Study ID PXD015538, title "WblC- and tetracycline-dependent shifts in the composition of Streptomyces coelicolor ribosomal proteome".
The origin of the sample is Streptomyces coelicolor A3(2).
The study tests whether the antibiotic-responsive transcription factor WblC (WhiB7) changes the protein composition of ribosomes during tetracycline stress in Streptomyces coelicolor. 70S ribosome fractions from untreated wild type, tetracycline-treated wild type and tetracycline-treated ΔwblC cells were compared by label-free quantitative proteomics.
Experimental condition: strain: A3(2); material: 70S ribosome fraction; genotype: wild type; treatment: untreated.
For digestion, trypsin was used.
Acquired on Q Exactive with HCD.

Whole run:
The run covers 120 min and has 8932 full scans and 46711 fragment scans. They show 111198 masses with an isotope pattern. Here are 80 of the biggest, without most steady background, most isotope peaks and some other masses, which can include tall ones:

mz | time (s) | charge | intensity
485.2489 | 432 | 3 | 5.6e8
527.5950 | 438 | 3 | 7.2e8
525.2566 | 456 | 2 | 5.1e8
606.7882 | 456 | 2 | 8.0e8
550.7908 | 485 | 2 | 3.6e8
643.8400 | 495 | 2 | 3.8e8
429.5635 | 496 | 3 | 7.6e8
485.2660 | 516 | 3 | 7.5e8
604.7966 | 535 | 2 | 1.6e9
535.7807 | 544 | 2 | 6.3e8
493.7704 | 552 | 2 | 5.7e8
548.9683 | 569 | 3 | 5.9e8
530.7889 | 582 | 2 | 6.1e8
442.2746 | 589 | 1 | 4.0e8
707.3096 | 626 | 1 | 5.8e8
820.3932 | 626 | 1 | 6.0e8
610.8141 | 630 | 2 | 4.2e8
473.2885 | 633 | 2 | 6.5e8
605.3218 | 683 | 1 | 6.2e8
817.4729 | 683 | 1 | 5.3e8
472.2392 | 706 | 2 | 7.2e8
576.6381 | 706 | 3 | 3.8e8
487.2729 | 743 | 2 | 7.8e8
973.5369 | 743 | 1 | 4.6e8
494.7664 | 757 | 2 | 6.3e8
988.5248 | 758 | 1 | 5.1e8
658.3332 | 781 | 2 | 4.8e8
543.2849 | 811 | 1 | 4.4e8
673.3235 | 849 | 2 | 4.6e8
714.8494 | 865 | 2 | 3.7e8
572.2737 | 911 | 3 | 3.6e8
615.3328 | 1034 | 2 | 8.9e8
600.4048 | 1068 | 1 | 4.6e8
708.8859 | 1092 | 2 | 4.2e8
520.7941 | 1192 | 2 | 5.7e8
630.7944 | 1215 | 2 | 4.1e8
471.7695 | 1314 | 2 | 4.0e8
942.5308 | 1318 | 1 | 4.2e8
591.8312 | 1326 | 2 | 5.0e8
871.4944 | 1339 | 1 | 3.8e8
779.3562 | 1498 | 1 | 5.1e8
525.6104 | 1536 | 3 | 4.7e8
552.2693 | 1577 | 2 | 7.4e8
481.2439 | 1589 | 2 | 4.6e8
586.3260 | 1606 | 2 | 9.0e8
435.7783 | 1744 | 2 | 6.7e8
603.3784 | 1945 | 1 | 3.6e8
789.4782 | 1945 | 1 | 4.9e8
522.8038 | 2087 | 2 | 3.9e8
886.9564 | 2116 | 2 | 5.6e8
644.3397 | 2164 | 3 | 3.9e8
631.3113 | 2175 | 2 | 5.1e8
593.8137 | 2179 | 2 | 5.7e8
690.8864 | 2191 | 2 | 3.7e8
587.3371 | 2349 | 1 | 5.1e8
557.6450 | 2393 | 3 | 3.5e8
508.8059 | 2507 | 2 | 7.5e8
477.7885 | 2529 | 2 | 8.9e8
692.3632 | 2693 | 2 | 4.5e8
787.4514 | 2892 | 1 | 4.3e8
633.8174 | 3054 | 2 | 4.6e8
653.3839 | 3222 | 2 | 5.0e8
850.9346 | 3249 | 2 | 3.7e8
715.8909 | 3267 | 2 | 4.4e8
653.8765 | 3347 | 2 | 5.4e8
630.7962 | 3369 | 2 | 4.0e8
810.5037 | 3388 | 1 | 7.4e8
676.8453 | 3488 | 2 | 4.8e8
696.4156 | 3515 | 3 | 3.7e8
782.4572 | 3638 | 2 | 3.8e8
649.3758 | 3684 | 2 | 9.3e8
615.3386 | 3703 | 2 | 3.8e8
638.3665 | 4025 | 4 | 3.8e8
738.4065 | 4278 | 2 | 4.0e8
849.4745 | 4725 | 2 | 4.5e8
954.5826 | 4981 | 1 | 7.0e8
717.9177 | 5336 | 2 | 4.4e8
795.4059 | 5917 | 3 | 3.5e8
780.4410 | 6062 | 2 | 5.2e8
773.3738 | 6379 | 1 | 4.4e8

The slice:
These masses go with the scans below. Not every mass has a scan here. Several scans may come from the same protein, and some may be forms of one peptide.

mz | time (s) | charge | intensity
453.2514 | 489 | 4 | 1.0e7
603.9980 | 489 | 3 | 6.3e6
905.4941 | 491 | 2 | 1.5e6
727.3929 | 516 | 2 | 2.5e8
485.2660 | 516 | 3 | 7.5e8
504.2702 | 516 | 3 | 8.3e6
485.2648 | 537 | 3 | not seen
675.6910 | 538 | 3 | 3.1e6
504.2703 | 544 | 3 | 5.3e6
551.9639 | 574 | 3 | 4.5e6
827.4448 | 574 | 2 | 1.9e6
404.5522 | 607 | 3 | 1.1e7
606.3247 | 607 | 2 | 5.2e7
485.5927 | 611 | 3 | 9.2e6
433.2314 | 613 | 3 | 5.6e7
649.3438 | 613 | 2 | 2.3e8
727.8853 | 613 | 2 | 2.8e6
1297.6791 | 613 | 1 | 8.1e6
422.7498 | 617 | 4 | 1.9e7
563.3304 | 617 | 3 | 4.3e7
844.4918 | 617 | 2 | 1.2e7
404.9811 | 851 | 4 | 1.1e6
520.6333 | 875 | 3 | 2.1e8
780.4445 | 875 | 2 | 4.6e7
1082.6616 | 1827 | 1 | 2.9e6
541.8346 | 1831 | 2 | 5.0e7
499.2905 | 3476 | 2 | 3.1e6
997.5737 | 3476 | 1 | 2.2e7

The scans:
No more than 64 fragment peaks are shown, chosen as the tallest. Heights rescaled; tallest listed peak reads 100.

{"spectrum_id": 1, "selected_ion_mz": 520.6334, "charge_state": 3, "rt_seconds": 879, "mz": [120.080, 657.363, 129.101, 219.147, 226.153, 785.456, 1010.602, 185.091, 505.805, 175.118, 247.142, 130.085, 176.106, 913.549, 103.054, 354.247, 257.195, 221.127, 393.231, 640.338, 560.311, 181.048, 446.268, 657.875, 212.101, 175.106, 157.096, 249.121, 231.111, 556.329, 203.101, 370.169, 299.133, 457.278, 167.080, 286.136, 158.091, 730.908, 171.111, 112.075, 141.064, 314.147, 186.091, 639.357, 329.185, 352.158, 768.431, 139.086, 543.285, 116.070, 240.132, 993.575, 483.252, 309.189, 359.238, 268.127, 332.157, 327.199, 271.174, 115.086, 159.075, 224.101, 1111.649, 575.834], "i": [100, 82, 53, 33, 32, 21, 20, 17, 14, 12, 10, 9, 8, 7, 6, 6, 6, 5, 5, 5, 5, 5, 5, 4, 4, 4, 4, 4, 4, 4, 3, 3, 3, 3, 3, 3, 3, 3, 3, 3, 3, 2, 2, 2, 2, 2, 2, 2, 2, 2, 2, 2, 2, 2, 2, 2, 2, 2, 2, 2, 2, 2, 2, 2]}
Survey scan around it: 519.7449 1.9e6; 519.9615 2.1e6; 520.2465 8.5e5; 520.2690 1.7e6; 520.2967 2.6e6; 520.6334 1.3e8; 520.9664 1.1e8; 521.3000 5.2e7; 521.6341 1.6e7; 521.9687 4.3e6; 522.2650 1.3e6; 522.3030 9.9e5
Proposed sequence: VFTTTPKKPNSALR, probability 0.99
Protein: Small ribosomal subunit protein uS12 (rpsL, P0A4A3)
Assigned peaks: 120.080 -> imm. F | 657.363 -> y6 | 219.147 -> a2 | 226.153 -> internal PK | 785.456 -> y7 | 1010.602 -> y9 | 185.091 -> internal TT-H2O | 505.805 -> y9^2 | 175.118 -> y1 | 247.142 -> b2 | 913.549 -> y8 | 354.247 -> internal PKK | 257.195 -> internal KK | 221.127 -> internal FT-CO | 393.231 -> y7^2 | 640.338 -> y6-NH3 | 560.311 -> y5 | 446.268 -> y4 | 212.101 -> internal PN | 175.106 -> internal TT-CO | 249.121 -> internal FT | 231.111 -> internal FT-H2O | 556.329 -> y10^2 | 203.101 -> internal TT | 370.169 -> internal PNSA | 299.133 -> internal PNS | 457.278 -> y8^2 | 158.091 -> y1-NH3 | 730.908 -> y13^2 | 141.064 -> internal SA-H2O | 639.357 -> y6-H2O | 329.185 -> y6^2 | 768.431 -> y7-NH3 | 543.285 -> y5-NH3 | 993.575 -> y9-NH3 | 483.252 -> internal PNSAL | 309.189 -> internal TPK-H2O | 359.238 -> y3 | 327.199 -> internal TPK | 271.174 -> y2-NH3 | 159.075 -> internal SA | 1111.649 -> y10

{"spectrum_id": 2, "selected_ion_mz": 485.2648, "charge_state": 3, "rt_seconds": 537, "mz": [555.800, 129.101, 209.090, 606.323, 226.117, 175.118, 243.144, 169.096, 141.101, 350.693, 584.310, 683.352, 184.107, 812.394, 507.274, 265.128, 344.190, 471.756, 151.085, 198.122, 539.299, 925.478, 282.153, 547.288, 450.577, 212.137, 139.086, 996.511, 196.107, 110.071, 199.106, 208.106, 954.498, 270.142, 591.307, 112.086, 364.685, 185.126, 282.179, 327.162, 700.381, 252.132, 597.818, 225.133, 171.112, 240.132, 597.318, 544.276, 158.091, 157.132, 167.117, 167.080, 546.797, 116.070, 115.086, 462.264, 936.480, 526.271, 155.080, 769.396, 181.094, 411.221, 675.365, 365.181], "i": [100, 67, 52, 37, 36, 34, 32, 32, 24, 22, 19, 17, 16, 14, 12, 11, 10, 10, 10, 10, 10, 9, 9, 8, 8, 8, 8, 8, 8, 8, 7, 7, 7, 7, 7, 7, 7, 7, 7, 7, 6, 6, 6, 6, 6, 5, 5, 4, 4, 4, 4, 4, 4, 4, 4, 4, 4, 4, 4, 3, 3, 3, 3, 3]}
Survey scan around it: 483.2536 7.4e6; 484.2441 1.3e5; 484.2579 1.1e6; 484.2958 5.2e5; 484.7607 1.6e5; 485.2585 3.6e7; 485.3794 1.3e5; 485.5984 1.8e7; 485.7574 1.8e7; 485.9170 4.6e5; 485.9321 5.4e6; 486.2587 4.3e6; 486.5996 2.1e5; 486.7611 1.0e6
Proposed sequence: NKTPALEGSPQRR, probability 0.99
Protein: Small ribosomal subunit protein uS12 (rpsL, P0A4A3)
Assigned peaks: 555.800 -> y10^2 | 606.323 -> y11^2 | 226.117 -> b2-NH3 | 175.118 -> y1 | 243.144 -> b2 | 169.096 -> internal PA | 141.101 -> internal PA-CO | 350.693 -> y6^2 | 683.352 -> y6-NH3 | 812.394 -> y7-NH3 | 507.274 -> y9^2 | 344.190 -> b3 | 471.756 -> y8^2 | 539.299 -> y4-NH3 | 925.478 -> y8-NH3 | 547.288 -> y10-NH3^2 | 996.511 -> y9-NH3 | 199.106 -> internal TP | 270.142 -> internal TPA | 112.086 -> imm. R-NH3 | 185.126 -> internal AL | 282.179 -> internal PAL | 327.162 -> b3-NH3 | 700.381 -> y6 | 252.132 -> internal TPA-H2O | 597.818 -> y11-H2O^2+i | 225.133 -> b2-H2O | 171.112 -> internal TP-CO | 597.318 -> y11-H2O^2 | 158.091 -> y1-NH3 | 157.132 -> internal AL-CO | 546.797 -> y10-H2O^2 | 181.094 -> internal TP-H2O | 411.221 -> internal PALE

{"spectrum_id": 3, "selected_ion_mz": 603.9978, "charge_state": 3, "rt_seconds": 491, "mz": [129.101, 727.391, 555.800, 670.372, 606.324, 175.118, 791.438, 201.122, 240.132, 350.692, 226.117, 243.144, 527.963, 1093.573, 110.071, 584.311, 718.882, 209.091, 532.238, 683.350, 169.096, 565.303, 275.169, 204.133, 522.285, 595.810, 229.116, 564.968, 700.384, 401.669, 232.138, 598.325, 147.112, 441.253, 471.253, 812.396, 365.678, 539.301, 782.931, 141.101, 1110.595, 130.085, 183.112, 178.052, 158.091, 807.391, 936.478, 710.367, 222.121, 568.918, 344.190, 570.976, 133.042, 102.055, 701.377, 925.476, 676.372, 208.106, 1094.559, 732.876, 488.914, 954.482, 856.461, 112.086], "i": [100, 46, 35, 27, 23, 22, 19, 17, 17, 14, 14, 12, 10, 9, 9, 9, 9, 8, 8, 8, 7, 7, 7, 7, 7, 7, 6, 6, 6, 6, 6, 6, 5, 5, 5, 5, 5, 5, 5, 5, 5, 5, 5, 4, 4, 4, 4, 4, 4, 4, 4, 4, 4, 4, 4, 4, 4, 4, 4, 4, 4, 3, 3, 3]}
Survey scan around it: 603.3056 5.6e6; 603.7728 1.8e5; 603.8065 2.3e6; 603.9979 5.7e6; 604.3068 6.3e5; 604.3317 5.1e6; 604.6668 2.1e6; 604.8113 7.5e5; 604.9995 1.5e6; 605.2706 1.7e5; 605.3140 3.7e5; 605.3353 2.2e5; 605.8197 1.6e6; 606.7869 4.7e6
Against scan 2, this peptide measures about 356.20 Da heavier. Shared peaks include that scan's y1, y6, y6^2, y10^2 and y11^2.
Proposed sequence: VEKNKTPALEGSPQRR, probability 0.99
Protein: Small ribosomal subunit protein uS12 (rpsL, P0A4A3)
Assigned peaks: 727.391 -> y13^2 | 555.800 -> y10^2 | 670.372 -> y12^2 | 606.324 -> y11^2 | 175.118 -> y1 | 791.438 -> y14^2 | 201.122 -> a2 | 350.692 -> y6^2 | 226.117 -> internal PQ | 243.144 -> internal KN | 527.963 -> y14^3 | 1093.573 -> b10-NH3 | 584.311 -> b11^2 | 718.882 -> y13-NH3^2 | 683.350 -> y6-NH3 | 169.096 -> internal PA | 229.116 -> b2 | 700.384 -> y6 | 598.325 -> parent-NH3^3 | 471.253 -> b4 | 812.396 -> y7-NH3 | 539.301 -> y4-NH3 | 782.931 -> y14-NH3^2 | 141.101 -> internal PA-CO | 1110.595 -> b10 | 158.091 -> y1-NH3 | 344.190 -> internal NKT | 570.976 -> y15^3 | 102.055 -> imm. E | 925.476 -> y8-NH3 | 112.086 -> imm. R-NH3

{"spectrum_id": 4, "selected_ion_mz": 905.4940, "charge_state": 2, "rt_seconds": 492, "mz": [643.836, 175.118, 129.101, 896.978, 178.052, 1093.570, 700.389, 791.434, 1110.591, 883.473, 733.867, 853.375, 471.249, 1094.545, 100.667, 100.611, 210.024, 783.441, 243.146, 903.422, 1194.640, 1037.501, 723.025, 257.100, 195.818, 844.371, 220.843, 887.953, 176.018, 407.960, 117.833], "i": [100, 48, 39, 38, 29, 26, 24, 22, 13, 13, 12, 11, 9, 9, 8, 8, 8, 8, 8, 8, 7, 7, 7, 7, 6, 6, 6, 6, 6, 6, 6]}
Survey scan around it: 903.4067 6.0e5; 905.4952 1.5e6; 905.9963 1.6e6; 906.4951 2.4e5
The same neutral mass as scan 3, at another charge and at about the same time. Recurring here: scan 3's b4, y1 and y14^2.
Proposed sequence: VEKNKTPALEGSPQRR, probability 0.90
Protein: Small ribosomal subunit protein uS12 (rpsL, P0A4A3)
Assigned peaks: 175.118 -> y1 | 896.978 -> parent-NH3^2 | 1093.570 -> b10-NH3 | 700.389 -> b6 | 791.434 -> y14^2 | 1110.591 -> y10 | 471.249 -> b4

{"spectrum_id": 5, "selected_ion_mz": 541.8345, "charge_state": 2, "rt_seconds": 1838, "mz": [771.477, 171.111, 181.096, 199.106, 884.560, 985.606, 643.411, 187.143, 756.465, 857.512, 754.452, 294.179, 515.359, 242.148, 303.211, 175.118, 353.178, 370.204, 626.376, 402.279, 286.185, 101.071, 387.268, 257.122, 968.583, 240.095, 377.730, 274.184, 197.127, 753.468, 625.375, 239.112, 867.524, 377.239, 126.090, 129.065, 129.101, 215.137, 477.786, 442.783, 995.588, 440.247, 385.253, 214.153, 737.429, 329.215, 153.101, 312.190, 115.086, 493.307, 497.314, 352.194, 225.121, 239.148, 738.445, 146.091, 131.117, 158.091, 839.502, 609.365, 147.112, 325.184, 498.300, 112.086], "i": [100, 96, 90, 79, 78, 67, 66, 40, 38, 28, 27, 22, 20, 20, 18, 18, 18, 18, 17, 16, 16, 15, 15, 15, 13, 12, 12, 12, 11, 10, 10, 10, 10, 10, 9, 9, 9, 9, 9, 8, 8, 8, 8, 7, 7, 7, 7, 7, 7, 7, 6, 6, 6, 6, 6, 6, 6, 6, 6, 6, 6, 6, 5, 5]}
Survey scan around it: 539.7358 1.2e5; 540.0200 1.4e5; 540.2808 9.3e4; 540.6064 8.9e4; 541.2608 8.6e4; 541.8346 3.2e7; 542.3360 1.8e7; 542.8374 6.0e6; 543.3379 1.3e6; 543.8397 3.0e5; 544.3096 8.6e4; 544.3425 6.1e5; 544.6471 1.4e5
Proposed sequence: PTIQQLVRK, probability 0.99
Protein: Small ribosomal subunit protein uS12 (rpsL, P0A4A3)
Assigned peaks: 771.477 -> y6 | 171.111 -> a2 | 181.096 -> b2-H2O | 199.106 -> b2 | 884.560 -> y7 | 985.606 -> y8 | 187.143 -> internal TI-CO | 754.452 -> y6-NH3 | 294.179 -> b3-H2O | 515.359 -> y4 | 242.148 -> internal IQ | 303.211 -> y2 | 370.204 -> internal IQQ | 402.279 -> y3 | 286.185 -> y2-NH3 | 101.071 -> imm. Q | 257.122 -> internal QQ | 968.583 -> y8-NH3 | 377.730 -> y6-NH3^2 | 197.127 -> internal TI-H2O | 129.101 -> y1-H2O | 215.137 -> internal TI | 442.783 -> y7^2 | 440.247 -> b4 | 385.253 -> y3-NH3 | 214.153 -> internal IQ-CO | 312.190 -> b3 | 493.307 -> y8^2 | 497.314 -> internal QLVR | 147.112 -> y1 | 112.086 -> imm. R-NH3

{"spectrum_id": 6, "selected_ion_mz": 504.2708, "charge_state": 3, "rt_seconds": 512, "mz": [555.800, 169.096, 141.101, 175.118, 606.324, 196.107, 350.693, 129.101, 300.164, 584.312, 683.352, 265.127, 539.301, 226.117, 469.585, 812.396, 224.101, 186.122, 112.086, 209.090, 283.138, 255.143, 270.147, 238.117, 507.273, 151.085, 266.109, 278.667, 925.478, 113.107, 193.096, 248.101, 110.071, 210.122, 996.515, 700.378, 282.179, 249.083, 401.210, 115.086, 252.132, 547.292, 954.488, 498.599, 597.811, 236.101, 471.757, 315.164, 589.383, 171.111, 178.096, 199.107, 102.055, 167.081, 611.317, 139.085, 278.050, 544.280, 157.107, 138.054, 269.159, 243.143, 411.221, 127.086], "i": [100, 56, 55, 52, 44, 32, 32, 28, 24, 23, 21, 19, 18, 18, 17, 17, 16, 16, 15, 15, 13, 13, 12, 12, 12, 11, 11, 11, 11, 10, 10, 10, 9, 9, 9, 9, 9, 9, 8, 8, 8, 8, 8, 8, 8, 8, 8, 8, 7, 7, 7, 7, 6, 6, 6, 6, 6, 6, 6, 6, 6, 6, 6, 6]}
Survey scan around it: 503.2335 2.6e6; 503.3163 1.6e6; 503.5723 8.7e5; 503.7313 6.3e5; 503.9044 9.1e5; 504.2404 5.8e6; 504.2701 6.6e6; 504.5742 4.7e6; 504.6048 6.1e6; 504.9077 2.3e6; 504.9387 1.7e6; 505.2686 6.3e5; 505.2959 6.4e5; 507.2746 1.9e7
Proposed sequence: [Carbamidomethyl]-NKTPALEGSPQRR, probability 0.45; else NK[Carbamidomethyl]TPALEGSPQRR, probability 0.30
The site of the modification is ambiguous.
Protein: Small ribosomal subunit protein uS12 (rpsL, P0A4A3), if the peptide is right
Assigned peaks under the best match: 555.800 -> y10^2 | 169.096 -> internal PA | 141.101 -> internal PA-CO | 175.118 -> y1 | 606.324 -> y11^2 | 350.693 -> y6^2 | 300.164 -> b2 | 683.352 -> y6-NH3 | 539.301 -> y4-NH3 | 226.117 -> internal PQ | 812.396 -> y7-NH3 | 112.086 -> imm. R-NH3 | 283.138 -> b2-NH3 | 507.273 -> y9^2 | 278.667 -> y4^2 | 925.478 -> y8-NH3 | 996.515 -> y9-NH3 | 700.378 -> y6 | 282.179 -> internal PAL | 401.210 -> b3 | 547.292 -> y10-NH3^2 | 498.599 -> parent-NH3^3 | 597.811 -> y11-NH3^2 | 471.757 -> y8^2 | 171.111 -> internal TP-CO | 199.107 -> internal TP | 102.055 -> imm. E | 157.107 -> y1-H2O | 411.221 -> internal PALE

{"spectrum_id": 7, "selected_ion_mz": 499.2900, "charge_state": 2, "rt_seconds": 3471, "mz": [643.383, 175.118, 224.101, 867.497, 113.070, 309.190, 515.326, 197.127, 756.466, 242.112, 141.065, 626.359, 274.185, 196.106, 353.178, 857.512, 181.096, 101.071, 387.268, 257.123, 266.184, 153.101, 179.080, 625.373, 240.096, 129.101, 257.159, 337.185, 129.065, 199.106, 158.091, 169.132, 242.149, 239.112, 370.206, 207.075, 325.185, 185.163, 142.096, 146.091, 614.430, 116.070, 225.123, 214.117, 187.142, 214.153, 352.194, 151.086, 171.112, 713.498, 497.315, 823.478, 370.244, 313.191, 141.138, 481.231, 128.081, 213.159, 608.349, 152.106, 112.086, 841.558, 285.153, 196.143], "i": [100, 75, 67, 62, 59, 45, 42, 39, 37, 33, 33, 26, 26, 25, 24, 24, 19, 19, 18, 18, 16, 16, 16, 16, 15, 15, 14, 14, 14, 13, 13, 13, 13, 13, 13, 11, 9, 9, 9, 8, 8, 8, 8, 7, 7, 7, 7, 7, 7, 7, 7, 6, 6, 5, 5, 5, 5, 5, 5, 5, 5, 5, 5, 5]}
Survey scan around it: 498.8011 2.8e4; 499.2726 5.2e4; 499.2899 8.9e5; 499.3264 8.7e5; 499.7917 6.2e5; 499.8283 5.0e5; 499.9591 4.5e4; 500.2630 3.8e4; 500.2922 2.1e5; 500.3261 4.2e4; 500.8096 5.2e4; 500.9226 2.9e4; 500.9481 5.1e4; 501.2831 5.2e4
Proposed sequence: [Carbamyl]-PTIQQLVR, probability 0.90
Protein: Small ribosomal subunit protein uS12 (rpsL, P0A4A3)
Assigned peaks: 643.383 -> y5 | 175.118 -> y1 | 224.101 -> b2-H2O | 113.070 -> a1 | 515.326 -> y4 | 756.466 -> y6 | 242.112 -> b2 | 141.065 -> b1 | 626.359 -> y5-NH3 | 274.185 -> y2 | 857.512 -> y7 | 101.071 -> imm. Q | 387.268 -> y3 | 257.123 -> internal QQ | 257.159 -> y2-NH3 | 337.185 -> b3-H2O | 158.091 -> y1-NH3 | 242.149 -> internal IQ | 370.206 -> internal IQQ | 185.163 -> internal LV-CO | 214.117 -> a2 | 214.153 -> internal IQ-CO | 497.315 -> y4-H2O | 370.244 -> y3-NH3 | 213.159 -> internal LV | 112.086 -> imm. R-NH3

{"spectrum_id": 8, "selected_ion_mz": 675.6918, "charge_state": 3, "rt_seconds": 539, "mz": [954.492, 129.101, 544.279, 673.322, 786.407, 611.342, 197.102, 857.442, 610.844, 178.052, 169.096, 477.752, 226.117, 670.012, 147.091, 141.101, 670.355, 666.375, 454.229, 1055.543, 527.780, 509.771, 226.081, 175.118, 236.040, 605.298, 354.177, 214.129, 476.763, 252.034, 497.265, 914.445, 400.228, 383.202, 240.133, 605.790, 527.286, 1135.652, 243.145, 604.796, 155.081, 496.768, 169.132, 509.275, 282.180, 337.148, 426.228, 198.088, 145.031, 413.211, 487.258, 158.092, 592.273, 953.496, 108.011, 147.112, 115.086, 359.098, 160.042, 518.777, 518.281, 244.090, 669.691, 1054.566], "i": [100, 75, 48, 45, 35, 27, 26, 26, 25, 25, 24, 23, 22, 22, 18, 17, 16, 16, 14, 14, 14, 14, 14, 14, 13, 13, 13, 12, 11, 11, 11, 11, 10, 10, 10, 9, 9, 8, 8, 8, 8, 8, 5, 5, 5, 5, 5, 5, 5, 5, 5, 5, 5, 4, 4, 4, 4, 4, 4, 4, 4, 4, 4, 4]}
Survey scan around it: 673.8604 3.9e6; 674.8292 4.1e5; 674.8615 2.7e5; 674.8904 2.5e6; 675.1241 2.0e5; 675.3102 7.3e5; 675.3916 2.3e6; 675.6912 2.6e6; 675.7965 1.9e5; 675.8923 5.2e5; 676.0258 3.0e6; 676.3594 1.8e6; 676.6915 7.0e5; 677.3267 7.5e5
Proposed sequence: QDKVEKNKTPALEGSPQR, probability 0.99
Protein: Small ribosomal subunit protein uS12 (rpsL, P0A4A3)
Assigned peaks: 954.492 -> y9 | 544.279 -> y5 | 673.322 -> y6 | 786.407 -> y7 | 857.442 -> y8 | 169.096 -> internal PA | 477.752 -> y9^2 | 226.117 -> internal PQ | 670.012 -> parent-NH3^3 | 141.101 -> internal PA-CO | 454.229 -> b4-NH3 | 1055.543 -> y10 | 527.780 -> b9-NH3^2 | 226.081 -> b2-H2O | 175.118 -> y1 | 354.177 -> b3-H2O | 476.763 -> b8-H2O^2 | 400.228 -> y3 | 383.202 -> y3-NH3 | 527.286 -> b9-H2O^2 | 243.145 -> internal KN | 282.180 -> internal PAL | 413.211 -> b7-NH3^2 | 487.258 -> y4 | 158.092 -> y1-NH3 | 953.496 -> b8-NH3 | 244.090 -> b2 | 669.691 -> parent-H2O^3

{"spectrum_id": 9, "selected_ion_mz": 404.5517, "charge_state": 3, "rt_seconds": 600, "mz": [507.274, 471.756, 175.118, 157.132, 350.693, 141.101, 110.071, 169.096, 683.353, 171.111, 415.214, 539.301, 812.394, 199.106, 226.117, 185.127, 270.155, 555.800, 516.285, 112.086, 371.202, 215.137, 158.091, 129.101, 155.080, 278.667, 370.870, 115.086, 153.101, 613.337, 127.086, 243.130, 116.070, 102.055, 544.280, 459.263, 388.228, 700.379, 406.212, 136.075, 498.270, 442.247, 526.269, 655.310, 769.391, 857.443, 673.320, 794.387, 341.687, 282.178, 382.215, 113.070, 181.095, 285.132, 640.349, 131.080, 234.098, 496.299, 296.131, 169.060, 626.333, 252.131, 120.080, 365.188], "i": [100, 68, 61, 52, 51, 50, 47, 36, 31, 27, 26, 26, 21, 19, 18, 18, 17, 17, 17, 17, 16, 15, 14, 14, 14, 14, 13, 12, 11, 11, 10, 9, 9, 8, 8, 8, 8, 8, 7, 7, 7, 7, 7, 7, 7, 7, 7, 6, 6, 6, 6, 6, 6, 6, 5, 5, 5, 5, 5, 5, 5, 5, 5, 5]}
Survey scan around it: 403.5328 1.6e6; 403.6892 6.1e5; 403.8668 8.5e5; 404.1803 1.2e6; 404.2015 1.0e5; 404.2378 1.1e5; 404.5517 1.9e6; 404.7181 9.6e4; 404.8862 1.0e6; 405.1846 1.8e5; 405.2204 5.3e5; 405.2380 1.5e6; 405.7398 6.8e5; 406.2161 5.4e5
Relative to scan 2, the neutral mass is about 242.14 Da lighter. Recurring here: scan 2's y1, y6, y6^2, y8^2, y9^2 and y10^2.
Proposed sequence: TPALEGSPQRR, probability 0.99
Protein: Small ribosomal subunit protein uS12 (rpsL, P0A4A3)
Assigned peaks: 507.274 -> y9^2 | 471.756 -> y8^2 | 175.118 -> y1 | 157.132 -> internal AL-CO | 350.693 -> y6^2 | 141.101 -> internal PA-CO | 169.096 -> internal PA | 683.353 -> y6-NH3 | 171.111 -> a2 | 415.214 -> y7^2 | 539.301 -> y4-NH3 | 812.394 -> y7-NH3 | 199.106 -> b2 | 226.117 -> internal PQ | 185.127 -> internal AL | 270.155 -> y4-NH3^2 | 555.800 -> y10^2 | 112.086 -> imm. R-NH3 | 371.202 -> y10^3+i | 215.137 -> internal LE-CO | 158.091 -> y1-NH3 | 278.667 -> y4^2 | 370.870 -> y10^3 | 243.130 -> internal LE | 102.055 -> imm. E | 700.379 -> y6 | 406.212 -> y7-H2O^2 | 498.270 -> y9-H2O^2 | 442.247 -> y3-NH3 | 341.687 -> y6-H2O^2 | 282.178 -> internal PAL | 382.215 -> internal PQR | 181.095 -> b2-H2O | 626.333 -> y5-NH3 | 252.131 -> b3-H2O

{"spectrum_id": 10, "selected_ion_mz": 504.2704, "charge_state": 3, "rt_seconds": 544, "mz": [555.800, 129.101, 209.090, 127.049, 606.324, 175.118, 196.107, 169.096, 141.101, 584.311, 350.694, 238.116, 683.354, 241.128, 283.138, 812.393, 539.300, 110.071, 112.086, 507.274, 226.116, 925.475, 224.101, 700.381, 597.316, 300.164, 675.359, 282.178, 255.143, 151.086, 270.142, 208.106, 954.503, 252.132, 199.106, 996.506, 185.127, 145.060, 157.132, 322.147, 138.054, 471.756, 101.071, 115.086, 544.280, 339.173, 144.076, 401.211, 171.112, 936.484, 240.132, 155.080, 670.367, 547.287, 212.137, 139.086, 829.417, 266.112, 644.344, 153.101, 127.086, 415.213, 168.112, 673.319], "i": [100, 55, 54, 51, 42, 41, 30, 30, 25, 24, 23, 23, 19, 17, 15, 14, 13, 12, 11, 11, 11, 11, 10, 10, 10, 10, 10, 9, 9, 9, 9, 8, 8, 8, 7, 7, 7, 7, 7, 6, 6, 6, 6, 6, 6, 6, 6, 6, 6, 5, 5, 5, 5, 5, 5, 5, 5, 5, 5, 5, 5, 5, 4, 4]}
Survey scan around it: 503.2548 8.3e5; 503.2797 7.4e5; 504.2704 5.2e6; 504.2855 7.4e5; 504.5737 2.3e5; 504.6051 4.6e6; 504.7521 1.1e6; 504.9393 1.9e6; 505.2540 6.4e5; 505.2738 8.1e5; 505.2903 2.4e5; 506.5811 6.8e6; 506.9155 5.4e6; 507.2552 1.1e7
Compared with scan 2, this peptide measures about 57.02 Da heavier. Recurring here: that scan's y1, y6, y6^2, y8^2, y9^2, y10^2 and y11^2. Moved by the same mass: that scan's b2 to 300.164, b3 to 401.211.
Proposed sequence: [Carbamidomethyl]-NKTPALEGSPQRR, probability 0.75; else NK[Carbamidomethyl]TPALEGSPQRR, probability 0.10
The site of the modification is ambiguous.
Protein: Small ribosomal subunit protein uS12 (rpsL, P0A4A3)
Assigned peaks under the best match: 555.800 -> y10^2 | 127.049 -> internal GS-H2O | 606.324 -> y11^2 | 175.118 -> y1 | 169.096 -> internal PA | 141.101 -> internal PA-CO | 350.694 -> y6^2 | 683.354 -> y6-NH3 | 283.138 -> b2-NH3 | 812.393 -> y7-NH3 | 539.300 -> y4-NH3 | 112.086 -> imm. R-NH3 | 507.274 -> y9^2 | 226.116 -> internal PQ | 925.475 -> y8-NH3 | 700.381 -> y6 | 597.316 -> y11-H2O^2 | 300.164 -> b2 | 282.178 -> internal PAL | 270.142 -> internal TPA | 252.132 -> internal TPA-H2O | 199.106 -> internal TP | 996.506 -> y9-NH3 | 185.127 -> internal AL | 145.060 -> internal GS | 157.132 -> internal AL-CO | 471.756 -> y8^2 | 101.071 -> imm. Q | 144.076 -> a1 | 401.211 -> b3 | 171.112 -> internal TP-CO | 670.367 -> y12^2 | 547.287 -> y10-NH3^2 | 829.417 -> y7 | 415.213 -> y7^2

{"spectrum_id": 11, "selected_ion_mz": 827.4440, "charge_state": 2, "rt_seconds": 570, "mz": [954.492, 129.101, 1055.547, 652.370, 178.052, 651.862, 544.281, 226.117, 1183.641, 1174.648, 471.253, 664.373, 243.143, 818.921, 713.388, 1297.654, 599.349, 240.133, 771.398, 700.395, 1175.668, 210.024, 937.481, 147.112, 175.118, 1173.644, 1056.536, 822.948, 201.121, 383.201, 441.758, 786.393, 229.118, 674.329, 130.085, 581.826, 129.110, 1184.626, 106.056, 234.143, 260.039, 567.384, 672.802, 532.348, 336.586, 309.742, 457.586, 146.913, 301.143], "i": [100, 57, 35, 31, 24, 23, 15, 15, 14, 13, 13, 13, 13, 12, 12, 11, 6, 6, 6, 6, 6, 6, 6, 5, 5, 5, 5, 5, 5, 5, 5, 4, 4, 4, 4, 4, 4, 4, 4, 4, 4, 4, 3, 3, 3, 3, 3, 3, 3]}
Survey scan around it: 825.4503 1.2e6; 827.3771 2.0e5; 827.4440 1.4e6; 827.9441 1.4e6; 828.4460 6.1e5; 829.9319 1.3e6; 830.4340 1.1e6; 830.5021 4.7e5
Against scan 3, the neutral mass is about 156.10 Da lighter. Recurring here: scan 3's b2, b4 and y1. Shifted by that mass, divided by the ion's charge: that scan's y6 to 544.281 (y5 here), y14^2 to 713.388 (y13^2 here).
Proposed sequence: VEKNKTPALEGSPQR, probability 0.90
Protein: Small ribosomal subunit protein uS12 (rpsL, P0A4A3)
Assigned peaks: 954.492 -> y9 | 1055.547 -> y10 | 544.281 -> y5 | 226.117 -> internal PQ | 1183.641 -> y11 | 471.253 -> b4 | 243.143 -> internal KN | 818.921 -> parent-NH3^2 | 713.388 -> y13^2 | 599.349 -> b5 | 700.395 -> b6 | 937.481 -> y9-NH3 | 175.118 -> y1 | 201.121 -> a2 | 383.201 -> y3-NH3 | 229.118 -> b2

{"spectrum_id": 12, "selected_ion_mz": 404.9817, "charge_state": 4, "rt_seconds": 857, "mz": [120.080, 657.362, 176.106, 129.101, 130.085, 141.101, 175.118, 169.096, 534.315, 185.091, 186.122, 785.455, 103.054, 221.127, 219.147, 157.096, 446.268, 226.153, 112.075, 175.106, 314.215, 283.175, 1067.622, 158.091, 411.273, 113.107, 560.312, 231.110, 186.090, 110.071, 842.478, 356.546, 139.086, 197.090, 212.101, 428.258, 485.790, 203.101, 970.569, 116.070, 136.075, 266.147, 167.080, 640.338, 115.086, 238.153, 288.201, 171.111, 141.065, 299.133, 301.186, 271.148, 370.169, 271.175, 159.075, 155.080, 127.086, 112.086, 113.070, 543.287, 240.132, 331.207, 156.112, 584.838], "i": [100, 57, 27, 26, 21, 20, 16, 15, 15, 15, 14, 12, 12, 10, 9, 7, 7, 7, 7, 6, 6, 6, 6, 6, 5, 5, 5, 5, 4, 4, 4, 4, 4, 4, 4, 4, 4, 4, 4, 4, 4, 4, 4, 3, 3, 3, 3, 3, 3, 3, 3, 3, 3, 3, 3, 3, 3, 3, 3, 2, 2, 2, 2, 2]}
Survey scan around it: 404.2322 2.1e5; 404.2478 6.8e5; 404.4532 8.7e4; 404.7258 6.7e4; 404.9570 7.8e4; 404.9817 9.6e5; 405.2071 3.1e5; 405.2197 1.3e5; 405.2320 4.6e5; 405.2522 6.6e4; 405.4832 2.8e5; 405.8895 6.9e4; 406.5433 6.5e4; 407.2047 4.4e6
Proposed sequence: VFTTTPKK[Carbamidomethyl]PNSALR, probability 0.45; else VFTTTPK[Carbamidomethyl]KPNSALR, probability 0.30
The site of the modification is ambiguous.
Protein: Small ribosomal subunit protein uS12 (rpsL, P0A4A3), if the peptide is right
Assigned peaks under the best match: 120.080 -> imm. F | 657.362 -> y6 | 175.118 -> y1 | 534.315 -> y9^2 | 185.091 -> internal TT-H2O | 219.147 -> a2 | 446.268 -> y4 | 226.153 -> internal PK | 175.106 -> internal TT-CO | 314.215 -> internal KK[Carbamidomethyl] | 283.175 -> internal K[Carbamidomethyl]P | 1067.622 -> y9 | 158.091 -> y1-NH3 | 560.312 -> y5 | 842.478 -> y7 | 356.546 -> y9^3 | 212.101 -> internal PN | 428.258 -> y4-H2O | 485.790 -> y8^2 | 203.101 -> internal TT | 970.569 -> y8 | 640.338 -> y6-NH3 | 288.201 -> y2 | 141.065 -> internal SA-H2O | 299.133 -> internal PNS | 370.169 -> internal PNSA | 271.175 -> y2-NH3 | 159.075 -> internal SA | 112.086 -> imm. R-NH3 | 543.287 -> y5-NH3 | 584.838 -> y10^2

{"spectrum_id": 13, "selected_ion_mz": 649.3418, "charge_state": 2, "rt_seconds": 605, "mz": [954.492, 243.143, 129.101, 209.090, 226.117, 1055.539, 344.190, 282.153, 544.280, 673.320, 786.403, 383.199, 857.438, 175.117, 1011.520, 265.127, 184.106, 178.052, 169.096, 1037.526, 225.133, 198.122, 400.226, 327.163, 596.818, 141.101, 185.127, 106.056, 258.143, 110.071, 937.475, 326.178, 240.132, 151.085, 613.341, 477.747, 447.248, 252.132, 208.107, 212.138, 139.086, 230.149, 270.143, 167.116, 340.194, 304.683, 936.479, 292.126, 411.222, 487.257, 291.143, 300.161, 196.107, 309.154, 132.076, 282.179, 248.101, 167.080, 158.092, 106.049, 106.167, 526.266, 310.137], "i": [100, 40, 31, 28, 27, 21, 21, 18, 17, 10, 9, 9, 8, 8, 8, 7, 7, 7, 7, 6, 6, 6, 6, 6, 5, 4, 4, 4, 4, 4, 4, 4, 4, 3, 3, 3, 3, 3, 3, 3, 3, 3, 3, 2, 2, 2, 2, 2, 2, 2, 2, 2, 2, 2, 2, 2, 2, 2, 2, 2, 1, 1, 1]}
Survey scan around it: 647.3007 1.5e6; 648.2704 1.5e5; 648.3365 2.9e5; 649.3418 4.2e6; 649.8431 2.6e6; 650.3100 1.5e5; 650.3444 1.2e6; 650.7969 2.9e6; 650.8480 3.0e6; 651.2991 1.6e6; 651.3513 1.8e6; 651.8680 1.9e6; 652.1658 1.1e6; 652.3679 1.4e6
Against scan 2, the neutral mass is about 156.10 Da lighter. Shared peaks include scan 2's b2, b3 and y1. Moved by the same mass, divided by the ion's charge: scan 2's y6 to 544.280 (y5 here), y10^2 to 477.747 (y9^2 here).
Proposed sequence: NKTPALEGSPQR, probability 0.99
Protein: Small ribosomal subunit protein uS12 (rpsL, P0A4A3)
Assigned peaks: 954.492 -> y9 | 243.143 -> b2 | 226.117 -> b2-NH3 | 1055.539 -> y10 | 344.190 -> b3 | 544.280 -> y5 | 673.320 -> y6 | 786.403 -> y7 | 383.199 -> y3-NH3 | 857.438 -> y8 | 175.117 -> y1 | 169.096 -> internal PA | 1037.526 -> y10-H2O | 225.133 -> b2-H2O | 400.226 -> y3 | 327.163 -> b3-NH3 | 141.101 -> internal PA-CO | 185.127 -> internal AL | 326.178 -> b3-H2O | 477.747 -> y9^2 | 252.132 -> internal TPA-H2O | 212.138 -> internal KT-H2O | 230.149 -> internal KT | 270.143 -> internal TPA | 936.479 -> y9-H2O | 411.222 -> internal PALE | 487.257 -> y4 | 282.179 -> internal PAL | 158.092 -> y1-NH3 | 526.266 -> y5-H2O

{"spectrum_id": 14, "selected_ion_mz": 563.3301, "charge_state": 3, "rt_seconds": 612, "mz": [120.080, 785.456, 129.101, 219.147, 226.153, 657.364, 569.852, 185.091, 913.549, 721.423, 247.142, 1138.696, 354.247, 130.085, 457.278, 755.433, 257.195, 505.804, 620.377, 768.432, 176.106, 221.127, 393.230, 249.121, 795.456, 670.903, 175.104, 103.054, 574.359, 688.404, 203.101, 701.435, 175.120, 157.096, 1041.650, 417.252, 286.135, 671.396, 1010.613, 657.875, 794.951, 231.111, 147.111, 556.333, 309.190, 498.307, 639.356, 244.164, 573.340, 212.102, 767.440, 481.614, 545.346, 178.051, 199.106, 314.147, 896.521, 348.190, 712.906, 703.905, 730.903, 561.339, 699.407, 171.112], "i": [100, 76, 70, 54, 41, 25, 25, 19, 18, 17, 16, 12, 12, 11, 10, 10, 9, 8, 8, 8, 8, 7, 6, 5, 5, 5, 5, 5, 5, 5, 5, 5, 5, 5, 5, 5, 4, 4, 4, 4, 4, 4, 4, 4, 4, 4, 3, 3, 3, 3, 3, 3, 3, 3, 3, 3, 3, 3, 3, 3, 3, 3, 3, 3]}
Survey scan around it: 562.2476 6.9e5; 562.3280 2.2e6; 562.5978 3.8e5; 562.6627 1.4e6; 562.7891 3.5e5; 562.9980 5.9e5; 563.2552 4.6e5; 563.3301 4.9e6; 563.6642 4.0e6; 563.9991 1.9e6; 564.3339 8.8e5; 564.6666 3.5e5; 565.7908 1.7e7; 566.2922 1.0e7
Relative to scan 1, this peptide measures about 128.09 Da heavier. The peaks in common include that scan's b2. Moved by the same mass, divided by the ion's charge: scan 1's y4 to 574.359 (y5 here), y5 to 688.404 (y6 here), y6 to 785.456 (y7 here), y6^2 to 393.230 (y7^2 here), y7 to 913.549 (y8 here).
Proposed sequence: VFTTTPKKPNSALRK, probability 0.99
Protein: Small ribosomal subunit protein uS12 (rpsL, P0A4A3)
Assigned peaks: 120.080 -> imm. F | 785.456 -> y7 | 129.101 -> y1-H2O | 219.147 -> a2 | 226.153 -> internal PK | 569.852 -> y10^2 | 185.091 -> internal TT-H2O | 913.549 -> y8 | 721.423 -> y13^2 | 247.142 -> b2 | 1138.696 -> y10 | 354.247 -> internal PKK | 130.085 -> y1-NH3 | 457.278 -> y8^2 | 257.195 -> internal KK | 620.377 -> y11^2 | 768.432 -> y7-NH3 | 221.127 -> internal FT-CO | 393.230 -> y7^2 | 249.121 -> internal FT | 795.456 -> y14^2+i | 670.903 -> y12^2 | 175.104 -> internal TT-CO | 574.359 -> y5 | 688.404 -> y6 | 203.101 -> internal TT | 1041.650 -> y9 | 794.951 -> y14^2 | 231.111 -> internal FT-H2O | 147.111 -> y1 | 639.356 -> internal PNSALR | 212.102 -> internal PN | 767.440 -> y7-H2O | 199.106 -> internal TP | 896.521 -> y8-NH3 | 348.190 -> b3 | 712.906 -> y13-NH3^2 | 561.339 -> y10-NH3^2 | 171.112 -> internal TP-CO

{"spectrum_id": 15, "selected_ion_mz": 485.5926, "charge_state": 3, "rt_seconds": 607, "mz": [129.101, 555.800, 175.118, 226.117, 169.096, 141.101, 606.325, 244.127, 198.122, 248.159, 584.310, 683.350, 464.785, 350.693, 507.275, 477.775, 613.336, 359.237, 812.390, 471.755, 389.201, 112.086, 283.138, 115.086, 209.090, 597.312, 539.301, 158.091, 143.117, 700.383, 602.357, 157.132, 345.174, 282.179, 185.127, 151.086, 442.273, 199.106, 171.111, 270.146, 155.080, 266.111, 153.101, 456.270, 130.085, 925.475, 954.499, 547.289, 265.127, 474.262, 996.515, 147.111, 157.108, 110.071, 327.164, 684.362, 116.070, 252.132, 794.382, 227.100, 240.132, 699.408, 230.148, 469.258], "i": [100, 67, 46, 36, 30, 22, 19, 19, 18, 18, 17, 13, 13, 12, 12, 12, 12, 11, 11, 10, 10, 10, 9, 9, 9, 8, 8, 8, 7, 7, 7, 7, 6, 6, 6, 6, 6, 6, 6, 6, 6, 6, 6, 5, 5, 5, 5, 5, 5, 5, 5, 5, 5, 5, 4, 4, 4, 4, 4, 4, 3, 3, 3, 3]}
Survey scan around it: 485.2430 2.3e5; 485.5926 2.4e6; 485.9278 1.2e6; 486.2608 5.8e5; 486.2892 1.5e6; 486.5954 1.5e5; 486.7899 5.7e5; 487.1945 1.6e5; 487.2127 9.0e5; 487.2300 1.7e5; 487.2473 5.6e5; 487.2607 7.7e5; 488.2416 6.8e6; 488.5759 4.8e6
Relative to scan 2, this peptide measures about 0.98 Da heavier. Shared peaks include scan 2's y1, y6, y6^2, y8^2, y9^2, y10^2 and y11^2. Shifted by that mass: that scan's b2 to 244.127, b3 to 345.174.
Proposed sequence: N[Deamidated]KTPALEGSPQRR, probability 0.98
Protein: Small ribosomal subunit protein uS12 (rpsL, P0A4A3)
Assigned peaks: 555.800 -> y10^2 | 175.118 -> y1 | 226.117 -> b2-H2O | 169.096 -> internal PA | 141.101 -> internal PA-CO | 606.325 -> y11^2 | 244.127 -> b2 | 683.350 -> y6-NH3 | 350.693 -> y6^2 | 507.275 -> y9^2 | 812.390 -> y7-NH3 | 471.755 -> y8^2 | 112.086 -> imm. R-NH3 | 597.312 -> y11-H2O^2 | 539.301 -> y4-NH3 | 158.091 -> y1-NH3 | 700.383 -> y6 | 157.132 -> internal AL-CO | 345.174 -> b3 | 282.179 -> internal PAL | 185.127 -> internal AL | 199.106 -> internal TP | 171.111 -> internal TP-CO | 925.475 -> y8-NH3 | 547.289 -> y10-NH3^2 | 996.515 -> y9-NH3 | 157.108 -> y1-H2O | 327.164 -> b3-H2O | 227.100 -> b2-NH3 | 230.148 -> internal KT

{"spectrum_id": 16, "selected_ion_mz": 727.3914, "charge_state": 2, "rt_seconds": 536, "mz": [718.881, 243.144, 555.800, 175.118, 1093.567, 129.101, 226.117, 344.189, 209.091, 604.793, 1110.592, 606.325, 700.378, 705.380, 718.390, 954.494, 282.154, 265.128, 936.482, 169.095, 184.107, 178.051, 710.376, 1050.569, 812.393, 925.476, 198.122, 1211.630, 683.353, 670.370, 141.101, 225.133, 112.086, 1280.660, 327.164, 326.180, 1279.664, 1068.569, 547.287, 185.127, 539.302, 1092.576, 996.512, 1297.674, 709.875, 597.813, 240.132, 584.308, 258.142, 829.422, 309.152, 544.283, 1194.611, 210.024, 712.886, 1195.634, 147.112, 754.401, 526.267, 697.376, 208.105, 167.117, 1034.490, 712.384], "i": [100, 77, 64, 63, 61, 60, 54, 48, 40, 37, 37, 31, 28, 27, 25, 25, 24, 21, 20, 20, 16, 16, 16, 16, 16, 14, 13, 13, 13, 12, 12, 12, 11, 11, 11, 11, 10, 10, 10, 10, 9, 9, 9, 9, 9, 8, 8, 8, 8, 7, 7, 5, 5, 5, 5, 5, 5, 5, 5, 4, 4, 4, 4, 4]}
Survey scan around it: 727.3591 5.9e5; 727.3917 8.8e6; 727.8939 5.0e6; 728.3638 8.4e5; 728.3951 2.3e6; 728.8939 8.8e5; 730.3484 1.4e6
The same neutral mass as scan 2, in a different charge state and at about the same time. Recurring here: scan 2's b2, b3, y1, y6, y10^2 and y11^2.
Proposed sequence: NKTPALEGSPQRR, probability 0.99
Protein: Small ribosomal subunit protein uS12 (rpsL, P0A4A3)
Assigned peaks: 718.881 -> parent-NH3^2 | 243.144 -> b2 | 555.800 -> y10^2 | 175.118 -> y1 | 1093.567 -> y10-NH3 | 226.117 -> b2-NH3 | 344.189 -> b3 | 1110.592 -> y10 | 606.325 -> y11^2 | 700.378 -> y6 | 718.390 -> parent-H2O^2 | 169.095 -> internal PA | 812.393 -> y7-NH3 | 925.476 -> y8-NH3 | 1211.630 -> y11 | 683.353 -> y6-NH3 | 670.370 -> y12^2 | 141.101 -> internal PA-CO | 225.133 -> b2-H2O | 112.086 -> imm. R-NH3 | 1280.660 -> b12+i | 327.164 -> b3-NH3 | 326.180 -> b3-H2O | 1279.664 -> b12 | 547.287 -> y10-NH3^2 | 185.127 -> internal AL | 539.302 -> y4-NH3 | 1092.576 -> y10-H2O | 996.512 -> y9-NH3 | 597.813 -> y11-NH3^2 | 829.422 -> y7 | 1194.611 -> y11-NH3 | 754.401 -> b7

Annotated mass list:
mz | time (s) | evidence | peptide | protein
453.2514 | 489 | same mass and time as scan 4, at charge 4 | VEKNKTPALEGSPQRR | rpsL
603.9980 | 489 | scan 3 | VEKNKTPALEGSPQRR | rpsL
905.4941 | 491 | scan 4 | VEKNKTPALEGSPQRR | rpsL
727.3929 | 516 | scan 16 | NKTPALEGSPQRR | rpsL
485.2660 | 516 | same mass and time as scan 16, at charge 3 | NKTPALEGSPQRR | rpsL
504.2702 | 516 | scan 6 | [Carbamidomethyl]-NKTPALEGSPQRR (only a guess) | rpsL, if the peptide is right
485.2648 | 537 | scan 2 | NKTPALEGSPQRR | rpsL
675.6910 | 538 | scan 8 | QDKVEKNKTPALEGSPQR | rpsL
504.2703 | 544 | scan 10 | [Carbamidomethyl]-NKTPALEGSPQRR (site uncertain) | rpsL
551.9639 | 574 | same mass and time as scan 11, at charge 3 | VEKNKTPALEGSPQR | rpsL
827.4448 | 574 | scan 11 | VEKNKTPALEGSPQR | rpsL
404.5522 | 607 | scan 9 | TPALEGSPQRR | rpsL
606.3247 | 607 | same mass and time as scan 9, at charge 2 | TPALEGSPQRR | rpsL
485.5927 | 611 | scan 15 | N[Deamidated]KTPALEGSPQRR | rpsL
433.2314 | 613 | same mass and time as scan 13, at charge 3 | NKTPALEGSPQR | rpsL
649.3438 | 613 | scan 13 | NKTPALEGSPQR | rpsL
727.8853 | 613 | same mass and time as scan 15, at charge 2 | N[Deamidated]KTPALEGSPQRR | rpsL
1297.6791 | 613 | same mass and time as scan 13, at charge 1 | NKTPALEGSPQR | rpsL
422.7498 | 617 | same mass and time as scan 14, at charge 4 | VFTTTPKKPNSALRK | rpsL
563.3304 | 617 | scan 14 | VFTTTPKKPNSALRK | rpsL
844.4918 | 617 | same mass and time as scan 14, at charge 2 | VFTTTPKKPNSALRK | rpsL
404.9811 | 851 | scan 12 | VFTTTPKK[Carbamidomethyl]PNSALR (only a guess) | rpsL, if the peptide is right
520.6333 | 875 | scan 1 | VFTTTPKKPNSALR | rpsL
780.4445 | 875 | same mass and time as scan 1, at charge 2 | VFTTTPKKPNSALR | rpsL
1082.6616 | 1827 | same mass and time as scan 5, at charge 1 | PTIQQLVRK | rpsL
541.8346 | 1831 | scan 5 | PTIQQLVRK | rpsL
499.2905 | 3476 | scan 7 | [Carbamyl]-PTIQQLVR | rpsL
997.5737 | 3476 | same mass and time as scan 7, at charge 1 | [Carbamyl]-PTIQQLVR | rpsL

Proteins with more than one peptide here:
- Scans 1, 2, 3, 4, 5, 7, 8, 9, 10, 11, 13, 14, 15 and 16: 10 peptides of Small ribosomal subunit protein uS12 (rpsL, P0A4A3). These scans cover residues 2-10, 13-31 and 37-51 of its 123 residues. Scans 6 and 12 may belong here too.